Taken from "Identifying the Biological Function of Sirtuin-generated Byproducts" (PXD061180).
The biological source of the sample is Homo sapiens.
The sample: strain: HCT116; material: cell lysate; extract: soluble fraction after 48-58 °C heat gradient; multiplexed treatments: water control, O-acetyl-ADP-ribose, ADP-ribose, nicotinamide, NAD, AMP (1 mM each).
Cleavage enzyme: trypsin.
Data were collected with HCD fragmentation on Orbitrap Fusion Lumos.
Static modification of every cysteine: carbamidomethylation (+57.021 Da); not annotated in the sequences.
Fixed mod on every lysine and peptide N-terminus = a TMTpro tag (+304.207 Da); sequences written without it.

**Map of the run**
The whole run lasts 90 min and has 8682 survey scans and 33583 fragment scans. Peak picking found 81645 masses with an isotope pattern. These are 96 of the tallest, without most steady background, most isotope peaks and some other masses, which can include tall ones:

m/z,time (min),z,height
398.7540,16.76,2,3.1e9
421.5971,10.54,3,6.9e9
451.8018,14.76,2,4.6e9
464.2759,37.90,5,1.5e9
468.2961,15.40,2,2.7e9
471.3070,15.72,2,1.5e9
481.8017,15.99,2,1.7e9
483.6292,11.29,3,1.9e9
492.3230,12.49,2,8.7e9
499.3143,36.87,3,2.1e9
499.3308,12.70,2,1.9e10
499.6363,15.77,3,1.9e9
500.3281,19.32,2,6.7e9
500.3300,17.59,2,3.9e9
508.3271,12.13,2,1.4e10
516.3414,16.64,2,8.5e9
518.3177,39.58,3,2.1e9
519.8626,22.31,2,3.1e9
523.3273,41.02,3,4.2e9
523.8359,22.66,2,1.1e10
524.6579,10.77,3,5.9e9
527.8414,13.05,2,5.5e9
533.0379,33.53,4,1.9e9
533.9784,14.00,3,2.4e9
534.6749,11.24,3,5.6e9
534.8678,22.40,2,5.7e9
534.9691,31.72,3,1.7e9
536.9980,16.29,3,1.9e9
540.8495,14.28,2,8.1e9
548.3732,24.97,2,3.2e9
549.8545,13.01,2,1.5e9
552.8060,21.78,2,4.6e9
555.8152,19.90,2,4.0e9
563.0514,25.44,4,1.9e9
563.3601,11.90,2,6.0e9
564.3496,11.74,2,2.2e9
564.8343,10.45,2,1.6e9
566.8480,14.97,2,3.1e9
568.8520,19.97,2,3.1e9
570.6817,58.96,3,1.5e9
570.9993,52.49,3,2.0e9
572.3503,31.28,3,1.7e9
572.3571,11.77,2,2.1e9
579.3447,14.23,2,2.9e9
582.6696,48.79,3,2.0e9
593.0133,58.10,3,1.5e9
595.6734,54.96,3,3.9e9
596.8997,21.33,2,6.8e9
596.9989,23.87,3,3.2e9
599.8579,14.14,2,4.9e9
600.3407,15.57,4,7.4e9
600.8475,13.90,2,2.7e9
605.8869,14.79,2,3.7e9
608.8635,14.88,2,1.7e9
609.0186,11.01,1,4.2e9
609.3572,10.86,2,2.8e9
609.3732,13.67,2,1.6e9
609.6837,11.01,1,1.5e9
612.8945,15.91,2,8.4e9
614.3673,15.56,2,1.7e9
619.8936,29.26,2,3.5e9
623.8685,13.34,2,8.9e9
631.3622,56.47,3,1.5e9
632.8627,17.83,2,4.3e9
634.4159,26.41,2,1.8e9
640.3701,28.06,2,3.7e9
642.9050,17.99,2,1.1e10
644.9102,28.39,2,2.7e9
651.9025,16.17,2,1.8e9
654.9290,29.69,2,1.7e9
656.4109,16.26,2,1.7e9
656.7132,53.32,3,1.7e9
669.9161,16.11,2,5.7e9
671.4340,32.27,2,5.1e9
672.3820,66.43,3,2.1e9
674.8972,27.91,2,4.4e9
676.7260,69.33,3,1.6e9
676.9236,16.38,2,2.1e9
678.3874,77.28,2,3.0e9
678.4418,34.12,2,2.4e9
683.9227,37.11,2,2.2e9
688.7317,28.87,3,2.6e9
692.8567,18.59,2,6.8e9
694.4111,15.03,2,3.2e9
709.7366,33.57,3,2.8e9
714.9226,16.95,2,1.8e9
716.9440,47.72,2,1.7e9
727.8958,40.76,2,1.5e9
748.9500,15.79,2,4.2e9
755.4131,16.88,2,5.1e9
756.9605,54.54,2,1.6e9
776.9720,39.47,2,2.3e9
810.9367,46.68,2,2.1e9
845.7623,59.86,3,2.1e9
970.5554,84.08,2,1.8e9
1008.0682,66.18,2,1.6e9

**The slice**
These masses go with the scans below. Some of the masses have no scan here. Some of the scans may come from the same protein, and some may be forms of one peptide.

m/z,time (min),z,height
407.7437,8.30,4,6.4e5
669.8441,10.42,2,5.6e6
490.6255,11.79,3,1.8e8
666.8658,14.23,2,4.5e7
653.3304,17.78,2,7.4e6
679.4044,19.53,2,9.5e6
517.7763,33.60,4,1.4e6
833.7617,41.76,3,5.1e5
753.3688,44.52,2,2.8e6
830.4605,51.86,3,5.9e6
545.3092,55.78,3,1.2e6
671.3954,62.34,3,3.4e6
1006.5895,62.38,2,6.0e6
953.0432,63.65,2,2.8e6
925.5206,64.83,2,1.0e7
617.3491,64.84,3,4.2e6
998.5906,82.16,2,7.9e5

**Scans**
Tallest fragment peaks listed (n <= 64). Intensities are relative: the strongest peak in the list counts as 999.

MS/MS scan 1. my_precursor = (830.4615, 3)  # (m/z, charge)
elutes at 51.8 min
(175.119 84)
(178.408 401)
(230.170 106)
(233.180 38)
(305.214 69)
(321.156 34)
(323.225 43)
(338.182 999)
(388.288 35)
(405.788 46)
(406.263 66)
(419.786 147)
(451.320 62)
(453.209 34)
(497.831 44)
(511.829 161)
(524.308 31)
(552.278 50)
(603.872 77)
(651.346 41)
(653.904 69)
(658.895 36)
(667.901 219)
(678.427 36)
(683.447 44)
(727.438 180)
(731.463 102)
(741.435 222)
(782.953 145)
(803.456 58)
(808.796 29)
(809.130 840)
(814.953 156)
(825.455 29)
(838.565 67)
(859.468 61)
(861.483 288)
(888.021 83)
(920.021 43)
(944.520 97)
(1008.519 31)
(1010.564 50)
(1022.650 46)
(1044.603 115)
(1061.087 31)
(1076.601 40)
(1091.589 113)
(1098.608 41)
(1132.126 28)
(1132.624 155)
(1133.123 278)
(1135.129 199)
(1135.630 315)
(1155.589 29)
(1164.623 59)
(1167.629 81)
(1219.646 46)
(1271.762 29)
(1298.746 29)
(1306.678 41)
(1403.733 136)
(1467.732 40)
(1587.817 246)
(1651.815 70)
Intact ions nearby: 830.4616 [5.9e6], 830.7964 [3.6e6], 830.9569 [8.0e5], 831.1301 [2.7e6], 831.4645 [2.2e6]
Ranking: {"TKPSPSQFM[+15.9949]PLVVDYR": "99%"}
Peak annotations:
175.119 → y1
338.182 → y2
453.209 → y3
552.278 → y4
651.346 → y5
861.483 → y7
1008.519 → y8
1155.589 → y9
1467.732 → y12
1651.815 → y14
406.263 → b1
838.565 → b2
419.786 → b2++
1022.650 → b4
511.829 → b4++
603.872 → b6++
667.901 → b7++
741.435 → b8++
814.953 → b9++
920.021 → b11++
1076.601 → b14++
321.156 → y2-NH3
944.520 → y8-CH4SO
1091.589 → y9-CH4SO
1219.646 → y10-CH4SO
1306.678 → y11-CH4SO
1403.733 → y12-CH4SO
1587.817 → y14-CH4SO
658.895 → b7-H2O++
809.130 → precursor-CH4SO+++
524.308 → internal PLVVD
305.214 → tag ion

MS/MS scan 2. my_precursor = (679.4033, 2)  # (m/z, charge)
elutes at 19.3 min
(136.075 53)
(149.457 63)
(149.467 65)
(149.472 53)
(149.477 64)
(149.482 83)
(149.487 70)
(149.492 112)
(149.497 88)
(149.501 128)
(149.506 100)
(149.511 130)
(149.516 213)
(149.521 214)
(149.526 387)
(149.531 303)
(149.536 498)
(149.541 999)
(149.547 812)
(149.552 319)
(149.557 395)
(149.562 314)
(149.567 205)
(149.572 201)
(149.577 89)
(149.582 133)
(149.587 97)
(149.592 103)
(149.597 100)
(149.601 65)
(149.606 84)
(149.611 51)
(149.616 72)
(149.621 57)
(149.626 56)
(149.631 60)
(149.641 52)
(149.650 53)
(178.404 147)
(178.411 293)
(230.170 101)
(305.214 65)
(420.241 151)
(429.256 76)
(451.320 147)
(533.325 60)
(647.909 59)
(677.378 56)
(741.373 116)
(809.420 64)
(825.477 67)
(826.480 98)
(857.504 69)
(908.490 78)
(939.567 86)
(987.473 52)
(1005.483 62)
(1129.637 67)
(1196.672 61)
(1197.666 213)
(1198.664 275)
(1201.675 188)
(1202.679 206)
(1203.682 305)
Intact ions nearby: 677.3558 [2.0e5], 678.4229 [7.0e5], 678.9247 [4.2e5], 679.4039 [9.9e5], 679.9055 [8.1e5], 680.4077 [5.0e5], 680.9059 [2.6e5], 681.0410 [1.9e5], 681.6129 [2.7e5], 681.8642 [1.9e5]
Ranking: {"DTGVMVK": "90%"}
Peak annotations:
451.320 → y1
420.241 → b1
677.378 → b4
305.214 → tag ion

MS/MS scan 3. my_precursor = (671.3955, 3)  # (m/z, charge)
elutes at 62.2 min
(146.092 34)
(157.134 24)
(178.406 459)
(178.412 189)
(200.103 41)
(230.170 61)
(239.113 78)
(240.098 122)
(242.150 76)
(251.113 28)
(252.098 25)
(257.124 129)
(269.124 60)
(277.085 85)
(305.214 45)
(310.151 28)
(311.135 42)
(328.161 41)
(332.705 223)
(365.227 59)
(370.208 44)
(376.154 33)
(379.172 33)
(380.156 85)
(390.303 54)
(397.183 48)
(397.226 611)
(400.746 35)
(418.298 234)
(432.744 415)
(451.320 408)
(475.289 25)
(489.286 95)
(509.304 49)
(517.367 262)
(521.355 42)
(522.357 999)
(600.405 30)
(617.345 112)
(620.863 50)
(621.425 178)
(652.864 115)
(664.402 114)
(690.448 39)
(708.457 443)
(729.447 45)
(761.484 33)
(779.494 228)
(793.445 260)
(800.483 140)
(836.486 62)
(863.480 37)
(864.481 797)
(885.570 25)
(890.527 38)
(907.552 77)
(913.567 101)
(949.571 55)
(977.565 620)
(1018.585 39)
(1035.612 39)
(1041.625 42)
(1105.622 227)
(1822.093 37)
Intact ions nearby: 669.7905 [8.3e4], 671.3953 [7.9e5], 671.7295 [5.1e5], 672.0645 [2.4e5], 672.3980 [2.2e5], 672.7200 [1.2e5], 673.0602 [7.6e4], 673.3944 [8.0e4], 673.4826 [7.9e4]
Ranking: {"IVM[+15.9949]EAIQQASVAK": "99%"}
Peak annotations:
451.320 → y1
522.357 → y2
621.425 → y3
708.457 → y4
779.494 → y5
907.552 → y6
1035.612 → y7
418.298 → b1
517.367 → b2
664.402 → b3
793.445 → b4
864.481 → b5
977.565 → b6
1105.622 → b7
690.448 → y4-H2O
761.484 → y5-H2O
890.527 → y6-NH3
1018.585 → y7-NH3
509.304 → y7-H2O++
600.405 → b3-CH4SO
729.447 → b4-CH4SO
800.483 → b5-CH4SO
913.567 → b6-CH4SO
1041.625 → b7-CH4SO
390.303 → a1
836.486 → a5
949.571 → a6
200.103 → internal QA
242.150 → internal IQ
257.124 → internal QQ
277.085 → internal M[+15.9949]E
328.161 → internal QQA
370.208 → internal IQQ
376.154 → internal VM[+15.9949]E
305.214 → tag ion

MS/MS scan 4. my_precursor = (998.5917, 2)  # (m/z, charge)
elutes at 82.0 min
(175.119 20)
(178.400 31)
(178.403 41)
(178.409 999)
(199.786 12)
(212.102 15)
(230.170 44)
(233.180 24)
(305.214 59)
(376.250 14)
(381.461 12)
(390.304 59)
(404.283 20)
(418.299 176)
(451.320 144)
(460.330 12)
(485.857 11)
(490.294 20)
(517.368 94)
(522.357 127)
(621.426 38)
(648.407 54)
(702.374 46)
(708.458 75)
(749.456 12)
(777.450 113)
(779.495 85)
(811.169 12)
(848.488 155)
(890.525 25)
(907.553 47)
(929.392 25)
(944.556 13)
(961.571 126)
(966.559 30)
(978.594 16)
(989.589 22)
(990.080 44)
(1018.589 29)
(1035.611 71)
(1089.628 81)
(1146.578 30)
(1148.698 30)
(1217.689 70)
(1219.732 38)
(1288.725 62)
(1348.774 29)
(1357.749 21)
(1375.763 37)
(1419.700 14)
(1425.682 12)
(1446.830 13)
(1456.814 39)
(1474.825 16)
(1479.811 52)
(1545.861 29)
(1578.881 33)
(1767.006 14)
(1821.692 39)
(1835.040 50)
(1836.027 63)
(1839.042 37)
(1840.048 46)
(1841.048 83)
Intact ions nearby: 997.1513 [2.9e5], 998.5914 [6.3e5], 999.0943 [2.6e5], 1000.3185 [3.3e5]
Compared with scan 3, this peptide measures about 16.00 Da lighter. Shared peaks include that scan's b2, y1, y2, y3, y4, y5, y6 and y7. Shifted by that mass: that scan's b3 to 648.407, b4 to 777.450, b5 to 848.488, b6 to 961.571, b7 to 1089.628.
Ranking: {"IVMEAIQQASVAK": "99%"}
Peak annotations:
451.320 → y1
522.357 → y2
621.426 → y3
708.458 → y4
779.495 → y5
907.553 → y6
1035.611 → y7
1148.698 → y8
1219.732 → y9
1348.774 → y10
1479.811 → y11
1578.881 → y12
418.299 → b1
517.368 → b2
648.407 → b3
777.450 → b4
848.488 → b5
961.571 → b6
1089.628 → b7
1217.689 → b8
1288.725 → b9
1375.763 → b10
1474.825 → b11
1545.861 → b12
890.525 → y6-NH3
1018.589 → y7-NH3
1357.749 → b10-H2O
1456.814 → b11-H2O
390.304 → a1
749.456 → a4
1446.830 → a11
989.589 → precursor-H2O++
990.080 → precursor-NH3++
305.214 → tag ion

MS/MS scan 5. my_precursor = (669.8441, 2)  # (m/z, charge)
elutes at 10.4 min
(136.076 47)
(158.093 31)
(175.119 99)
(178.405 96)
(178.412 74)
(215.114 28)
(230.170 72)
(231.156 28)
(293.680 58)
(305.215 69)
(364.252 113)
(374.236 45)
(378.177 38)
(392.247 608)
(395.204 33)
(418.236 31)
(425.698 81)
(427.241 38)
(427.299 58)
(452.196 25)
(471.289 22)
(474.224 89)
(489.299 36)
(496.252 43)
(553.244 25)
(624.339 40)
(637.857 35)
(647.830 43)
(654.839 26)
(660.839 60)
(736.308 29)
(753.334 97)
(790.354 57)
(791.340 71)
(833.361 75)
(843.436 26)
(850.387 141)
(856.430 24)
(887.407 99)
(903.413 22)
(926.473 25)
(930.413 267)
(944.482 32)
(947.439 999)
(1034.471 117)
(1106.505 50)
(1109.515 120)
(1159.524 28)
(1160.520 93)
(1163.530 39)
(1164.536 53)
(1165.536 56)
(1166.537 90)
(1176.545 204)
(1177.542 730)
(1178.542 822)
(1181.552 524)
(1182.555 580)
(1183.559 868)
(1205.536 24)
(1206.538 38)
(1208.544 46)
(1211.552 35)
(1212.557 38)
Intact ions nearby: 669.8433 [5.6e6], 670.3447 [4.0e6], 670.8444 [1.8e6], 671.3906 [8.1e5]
Ranking: {"SPPPCTYGR": "99%"}
Peak annotations:
175.119 → y1
395.204 → y3
496.252 → y4
753.334 → y6
850.387 → y7
425.698 → y7++
947.439 → y8
474.224 → y8++
392.247 → b1
489.299 → b2
843.436 → b5
944.482 → b6
158.093 → y1-NH3
215.114 → y2-NH3
378.177 → y3-NH3
736.308 → y6-NH3
833.361 → y7-NH3
930.413 → y8-NH3
471.289 → b2-H2O
926.473 → b6-H2O
364.252 → a1
660.839 → precursor-H2O++
452.196 → internal PPPC
553.244 → internal PPPCT
136.076 → Y immonium
305.215 → tag ion

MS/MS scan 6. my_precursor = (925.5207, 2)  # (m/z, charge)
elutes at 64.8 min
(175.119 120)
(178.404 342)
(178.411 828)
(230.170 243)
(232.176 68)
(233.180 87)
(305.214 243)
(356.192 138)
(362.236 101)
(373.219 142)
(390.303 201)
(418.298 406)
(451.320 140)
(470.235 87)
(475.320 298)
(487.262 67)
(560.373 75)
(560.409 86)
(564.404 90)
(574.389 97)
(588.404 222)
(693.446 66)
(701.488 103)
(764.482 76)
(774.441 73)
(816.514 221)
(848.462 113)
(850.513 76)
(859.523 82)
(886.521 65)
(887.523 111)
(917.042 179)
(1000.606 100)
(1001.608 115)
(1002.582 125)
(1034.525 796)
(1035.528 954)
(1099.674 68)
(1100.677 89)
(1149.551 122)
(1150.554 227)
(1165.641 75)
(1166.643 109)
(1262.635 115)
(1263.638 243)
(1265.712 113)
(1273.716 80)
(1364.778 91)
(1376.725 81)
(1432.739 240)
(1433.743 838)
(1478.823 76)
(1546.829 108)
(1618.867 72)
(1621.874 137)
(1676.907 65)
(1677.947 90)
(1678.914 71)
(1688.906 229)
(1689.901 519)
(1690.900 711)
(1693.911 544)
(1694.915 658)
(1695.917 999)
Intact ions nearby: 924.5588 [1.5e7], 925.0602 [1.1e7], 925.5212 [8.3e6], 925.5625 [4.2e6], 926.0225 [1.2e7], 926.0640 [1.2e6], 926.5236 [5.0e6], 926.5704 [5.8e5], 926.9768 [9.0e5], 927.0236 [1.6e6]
Ranking: {"IGIIDGEYVVNPTR": "99%"}
Peak annotations:
175.119 → y1
373.219 → y3
487.262 → y4
848.462 → y7
1034.525 → y9
1149.551 → y10
1262.635 → y11
1432.739 → y13
418.298 → b1
475.320 → b2
588.404 → b3
701.488 → b4
816.514 → b5
1002.582 → b7
1165.641 → b8
356.192 → y3-NH3
470.235 → y4-NH3
390.303 → a1
560.409 → a3
305.214 → tag ion
1035.528 → y9 isotope

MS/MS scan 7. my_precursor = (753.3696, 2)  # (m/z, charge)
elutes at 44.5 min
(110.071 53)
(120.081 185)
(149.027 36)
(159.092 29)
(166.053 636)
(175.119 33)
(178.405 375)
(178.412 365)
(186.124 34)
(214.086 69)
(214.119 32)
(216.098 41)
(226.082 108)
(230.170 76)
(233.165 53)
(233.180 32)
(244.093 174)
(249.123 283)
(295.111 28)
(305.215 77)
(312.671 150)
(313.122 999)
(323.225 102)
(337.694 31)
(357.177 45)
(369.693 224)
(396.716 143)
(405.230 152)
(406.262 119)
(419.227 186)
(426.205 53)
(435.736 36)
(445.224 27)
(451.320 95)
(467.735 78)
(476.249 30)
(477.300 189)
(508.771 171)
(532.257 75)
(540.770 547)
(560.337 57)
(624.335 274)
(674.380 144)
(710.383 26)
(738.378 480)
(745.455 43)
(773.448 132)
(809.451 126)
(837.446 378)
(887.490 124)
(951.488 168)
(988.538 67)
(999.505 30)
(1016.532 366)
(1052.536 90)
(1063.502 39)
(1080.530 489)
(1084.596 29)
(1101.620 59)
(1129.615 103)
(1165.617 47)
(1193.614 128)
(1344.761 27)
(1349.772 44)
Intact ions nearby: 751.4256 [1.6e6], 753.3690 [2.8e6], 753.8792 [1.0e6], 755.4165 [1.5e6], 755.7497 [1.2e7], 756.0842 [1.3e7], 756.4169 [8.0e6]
Ranking: {"TSMNVNEIFM[+15.9949]": "99%"}
Peak annotations:
166.053 → y1
313.122 → y2
426.205 → y3
406.262 → b1
624.335 → b3
738.378 → b4
837.446 → b5
951.488 → b6
1080.530 → b7
1193.614 → b8
249.123 → y2-CH4SO
295.111 → y2-H2O
1063.502 → b7-NH3
710.383 → a4
809.451 → a5
1052.536 → a7
1165.617 → a8
186.124 → internal NV-CO
214.119 → internal NV
216.098 → internal NE-CO
226.082 → internal NE-H2O
244.093 → internal NE
357.177 → internal NEI
120.081 → F immonium
305.215 → tag ion

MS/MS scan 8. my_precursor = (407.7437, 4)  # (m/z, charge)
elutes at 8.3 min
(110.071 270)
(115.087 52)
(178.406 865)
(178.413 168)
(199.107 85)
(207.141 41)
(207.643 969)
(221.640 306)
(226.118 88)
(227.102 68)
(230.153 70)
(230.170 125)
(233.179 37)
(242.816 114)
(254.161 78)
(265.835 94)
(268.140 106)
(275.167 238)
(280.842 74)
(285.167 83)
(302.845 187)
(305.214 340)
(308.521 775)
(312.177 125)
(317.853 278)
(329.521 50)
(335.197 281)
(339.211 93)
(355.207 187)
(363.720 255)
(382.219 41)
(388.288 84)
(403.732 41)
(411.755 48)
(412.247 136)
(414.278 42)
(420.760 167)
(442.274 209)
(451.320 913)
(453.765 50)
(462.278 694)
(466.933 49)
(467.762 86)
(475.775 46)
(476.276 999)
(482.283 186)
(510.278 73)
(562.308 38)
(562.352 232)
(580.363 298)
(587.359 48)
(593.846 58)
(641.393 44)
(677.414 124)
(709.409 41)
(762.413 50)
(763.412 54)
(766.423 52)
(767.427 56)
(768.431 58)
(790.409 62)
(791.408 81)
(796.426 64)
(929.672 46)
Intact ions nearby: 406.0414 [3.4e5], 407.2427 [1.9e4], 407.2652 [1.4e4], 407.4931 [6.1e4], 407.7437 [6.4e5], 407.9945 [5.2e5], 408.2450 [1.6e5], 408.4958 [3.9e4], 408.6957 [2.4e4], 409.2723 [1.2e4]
Ranking: {"HQRPQPEK": "99%"}
Peak annotations:
451.320 → y1
580.363 → y2
677.414 → y3
339.211 → y3++
593.846 → y7++
442.274 → b1
221.640 → b1++
363.720 → b3++
242.816 → b3+++
412.247 → b4++
275.167 → b4+++
476.276 → b5++
317.853 → b5+++
562.352 → y2-H2O
709.409 → b3-NH3
355.207 → b3-NH3++
403.732 → b4-NH3++
467.762 → b5-NH3++
414.278 → a1
199.107 → internal PE-CO
226.118 → internal PQ
227.102 → internal PE
254.161 → internal RP
285.167 → internal QR
382.219 → internal QRP
510.278 → internal QRPQ
110.071 → H immonium
305.214 → tag ion

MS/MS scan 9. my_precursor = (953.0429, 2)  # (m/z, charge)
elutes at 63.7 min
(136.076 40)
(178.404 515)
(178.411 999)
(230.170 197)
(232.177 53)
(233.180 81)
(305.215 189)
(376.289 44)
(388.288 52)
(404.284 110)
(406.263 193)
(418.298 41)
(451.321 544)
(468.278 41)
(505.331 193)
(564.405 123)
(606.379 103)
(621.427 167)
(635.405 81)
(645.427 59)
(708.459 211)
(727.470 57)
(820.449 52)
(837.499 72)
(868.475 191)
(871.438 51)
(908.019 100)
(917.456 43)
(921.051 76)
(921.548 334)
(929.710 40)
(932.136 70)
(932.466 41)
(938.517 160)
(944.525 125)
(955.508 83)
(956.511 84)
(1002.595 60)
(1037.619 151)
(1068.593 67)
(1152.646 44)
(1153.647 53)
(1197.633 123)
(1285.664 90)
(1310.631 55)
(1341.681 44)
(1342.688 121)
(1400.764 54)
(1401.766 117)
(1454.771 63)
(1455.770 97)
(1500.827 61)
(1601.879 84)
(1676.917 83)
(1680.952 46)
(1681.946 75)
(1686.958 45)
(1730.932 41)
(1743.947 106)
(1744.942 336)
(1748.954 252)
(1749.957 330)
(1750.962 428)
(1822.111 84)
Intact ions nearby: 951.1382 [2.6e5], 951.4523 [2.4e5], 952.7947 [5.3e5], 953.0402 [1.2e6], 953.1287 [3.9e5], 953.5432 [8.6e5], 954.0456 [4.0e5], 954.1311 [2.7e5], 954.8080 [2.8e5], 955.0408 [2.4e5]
Ranking: {"TVTFDSLESGIK": "99%"}
Peak annotations:
451.321 → y1
564.405 → y2
621.427 → y3
708.459 → y4
837.499 → y5
1037.619 → y7
1152.646 → y8
1400.764 → y10
406.263 → b1
505.331 → b2
606.379 → b3
868.475 → b5
955.508 → b6
1068.593 → b7
1197.633 → b8
1341.681 → b10
1454.771 → b11
944.525 → precursor-NH3++
305.215 → tag ion
956.511 → b6 isotope
1153.647 → y8 isotope
1455.770 → b11 isotope

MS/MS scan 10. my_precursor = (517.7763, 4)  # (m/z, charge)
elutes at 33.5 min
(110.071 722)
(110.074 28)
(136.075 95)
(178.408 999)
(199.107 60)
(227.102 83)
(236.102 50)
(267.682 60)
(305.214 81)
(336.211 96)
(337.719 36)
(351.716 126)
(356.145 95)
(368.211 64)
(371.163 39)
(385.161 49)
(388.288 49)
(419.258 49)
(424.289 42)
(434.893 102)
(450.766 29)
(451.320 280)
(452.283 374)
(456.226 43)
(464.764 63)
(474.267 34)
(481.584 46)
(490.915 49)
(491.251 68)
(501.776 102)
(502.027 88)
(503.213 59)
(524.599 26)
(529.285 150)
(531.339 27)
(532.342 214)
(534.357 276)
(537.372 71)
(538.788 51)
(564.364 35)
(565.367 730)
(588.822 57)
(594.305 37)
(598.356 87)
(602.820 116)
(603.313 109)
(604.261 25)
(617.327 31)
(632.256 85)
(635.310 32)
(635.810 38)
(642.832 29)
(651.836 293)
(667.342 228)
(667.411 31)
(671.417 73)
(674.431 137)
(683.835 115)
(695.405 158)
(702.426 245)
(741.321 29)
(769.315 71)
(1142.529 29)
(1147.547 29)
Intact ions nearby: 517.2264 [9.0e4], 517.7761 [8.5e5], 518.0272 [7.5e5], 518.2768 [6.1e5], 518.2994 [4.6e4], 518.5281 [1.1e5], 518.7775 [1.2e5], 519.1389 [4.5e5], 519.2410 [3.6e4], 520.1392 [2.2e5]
Ranking: {"FLHPEEFEHM[+15.9949]K": "99%"}
Peak annotations:
451.320 → y1
598.356 → y2
368.211 → y3++
635.310 → y7++
683.835 → y8++
456.226 → y8+++
452.283 → b1
565.367 → b2
702.426 → b3
351.716 → b3++
464.764 → b5++
529.285 → b6++
602.820 → b7++
667.342 → b8++
490.915 → b9+++
534.357 → y2-CH4SO
671.417 → y3-CH4SO
336.211 → y3-CH4SO++
603.313 → y7-CH4SO++
651.836 → y8-CH4SO++
424.289 → a1
537.372 → a2
674.431 → a3
501.776 → precursor-CH4SO++++
199.107 → internal PE-CO
227.102 → internal PE
356.145 → internal PEE
503.213 → internal PEEF
632.256 → internal PEEFE
769.315 → internal PEEFEH
110.071 → H immonium
305.214 → tag ion
491.251 → b9+++ isotope
502.027 → precursor-CH4SO++++ isotope
635.810 → y7++ isotope

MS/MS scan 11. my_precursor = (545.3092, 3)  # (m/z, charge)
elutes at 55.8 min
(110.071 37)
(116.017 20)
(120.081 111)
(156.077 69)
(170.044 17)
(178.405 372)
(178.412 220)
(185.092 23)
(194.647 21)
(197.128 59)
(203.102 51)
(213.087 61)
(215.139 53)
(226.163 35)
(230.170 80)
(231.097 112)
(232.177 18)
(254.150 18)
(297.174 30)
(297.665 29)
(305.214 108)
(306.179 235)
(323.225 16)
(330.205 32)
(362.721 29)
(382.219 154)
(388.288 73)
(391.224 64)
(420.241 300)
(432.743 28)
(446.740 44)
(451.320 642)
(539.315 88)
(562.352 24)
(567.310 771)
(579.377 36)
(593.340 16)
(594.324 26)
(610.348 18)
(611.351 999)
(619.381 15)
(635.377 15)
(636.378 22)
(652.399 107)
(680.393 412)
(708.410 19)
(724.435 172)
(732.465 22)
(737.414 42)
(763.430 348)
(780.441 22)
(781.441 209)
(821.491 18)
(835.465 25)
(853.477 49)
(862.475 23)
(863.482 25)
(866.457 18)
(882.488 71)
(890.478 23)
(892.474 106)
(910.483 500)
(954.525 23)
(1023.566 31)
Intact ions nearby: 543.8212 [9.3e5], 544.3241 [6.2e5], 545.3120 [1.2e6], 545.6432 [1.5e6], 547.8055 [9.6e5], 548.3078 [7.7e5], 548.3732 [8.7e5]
Ranking: {"DFITEICK": "99%"}
Peak annotations:
451.320 → y1
226.163 → y1++
611.351 → y2
306.179 → y2++
724.435 → y3
362.721 → y3++
853.477 → y4
954.525 → y5
420.241 → b1
567.310 → b2
680.393 → b3
781.441 → b4
910.483 → b5
1023.566 → b6
593.340 → y2-H2O
594.324 → y2-NH3
297.665 → y2-NH3++
835.465 → y4-H2O
763.430 → b4-H2O
892.474 → b5-H2O
652.399 → a3
882.488 → a5
197.128 → internal IT-H2O
203.102 → internal TE-CO
213.087 → internal TE-H2O
215.139 → internal IT
231.097 → internal TE
120.081 → F immonium
305.214 → tag ion

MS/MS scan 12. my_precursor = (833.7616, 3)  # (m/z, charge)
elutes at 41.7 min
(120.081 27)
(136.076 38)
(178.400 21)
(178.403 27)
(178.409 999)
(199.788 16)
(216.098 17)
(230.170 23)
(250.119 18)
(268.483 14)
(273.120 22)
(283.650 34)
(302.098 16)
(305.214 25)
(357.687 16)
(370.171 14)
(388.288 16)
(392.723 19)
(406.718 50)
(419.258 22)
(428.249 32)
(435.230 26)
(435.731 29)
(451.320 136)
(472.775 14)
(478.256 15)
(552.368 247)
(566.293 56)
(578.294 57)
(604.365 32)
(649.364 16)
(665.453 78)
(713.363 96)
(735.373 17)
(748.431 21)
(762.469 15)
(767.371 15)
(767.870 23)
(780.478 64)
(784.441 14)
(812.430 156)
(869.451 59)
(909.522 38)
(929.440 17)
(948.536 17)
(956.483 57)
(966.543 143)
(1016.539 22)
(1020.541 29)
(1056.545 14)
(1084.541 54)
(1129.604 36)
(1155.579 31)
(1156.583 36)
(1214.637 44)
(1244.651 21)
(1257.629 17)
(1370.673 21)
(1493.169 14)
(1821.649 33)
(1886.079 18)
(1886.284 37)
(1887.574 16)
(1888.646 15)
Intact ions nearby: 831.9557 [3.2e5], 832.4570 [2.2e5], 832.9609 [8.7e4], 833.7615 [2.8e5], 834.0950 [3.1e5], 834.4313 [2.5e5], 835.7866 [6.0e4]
Ranking: {"NM[+15.9949]FVGSQATNYGEDLTK": "99%"}
Peak annotations:
451.320 → y1
552.368 → y2
665.453 → y3
780.478 → y4
909.522 → y5
966.543 → y6
1129.604 → y7
419.258 → b1
566.293 → b2
713.363 → b3
812.430 → b4
869.451 → b5
956.483 → b6
1084.541 → b7
1155.579 → b8
1370.673 → b10
762.469 → y4-H2O
948.536 → y6-H2O
649.364 → b3-CH4SO
748.431 → b4-CH4SO
1020.541 → b7-CH4SO
784.441 → a4
1056.545 → a7
216.098 → internal SQ
273.120 → internal GSQ
302.098 → internal GED
120.081 → F immonium
136.076 → Y immonium
305.214 → tag ion
1156.583 → b8 isotope

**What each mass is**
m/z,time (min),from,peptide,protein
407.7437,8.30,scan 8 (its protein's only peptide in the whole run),HQRPQPEK,SLU7 (rests on one peptide)
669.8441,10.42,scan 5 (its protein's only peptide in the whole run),SPPPCTYGR,LTBP4 (rests on one peptide)
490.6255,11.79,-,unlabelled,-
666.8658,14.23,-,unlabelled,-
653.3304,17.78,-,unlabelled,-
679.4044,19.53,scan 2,DTGVMVK,PNPT1
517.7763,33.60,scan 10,FLHPEEFEHM[+15.9949]K,RCN1
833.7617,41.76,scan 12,NM[+15.9949]FVGSQATNYGEDLTK,RCN1
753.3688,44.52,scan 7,TSMNVNEIFM[+15.9949],RAB5A
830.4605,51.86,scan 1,TKPSPSQFM[+15.9949]PLVVDYR,PNPT1
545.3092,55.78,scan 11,DFITEICK,PNPT1
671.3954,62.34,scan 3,IVM[+15.9949]EAIQQASVAK,PNPT1
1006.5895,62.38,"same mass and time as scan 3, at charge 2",IVM[+15.9949]EAIQQASVAK,PNPT1
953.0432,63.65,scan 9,TVTFDSLESGIK,PNPT1
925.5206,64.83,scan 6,IGIIDGEYVVNPTR,PNPT1
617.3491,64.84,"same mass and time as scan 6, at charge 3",IGIIDGEYVVNPTR,PNPT1
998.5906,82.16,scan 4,IVMEAIQQASVAK,PNPT1

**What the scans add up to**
- Scans 1, 2, 3, 4, 6, 9 and 11: 6 peptides of Polyribonucleotide nucleotidyltransferase 1, mitochondrial (PNPT1, Q8TCS8). These scans cover residues 88-103, 193-206, 396-407, 570-582, 662-669 and 691-697 of its 783 residues.
- Scans 10 and 12: 2 peptides of Reticulocalbin-1 (RCN1, Q15293). These scans cover residues 194-204 and 310-326 of its 331 residues.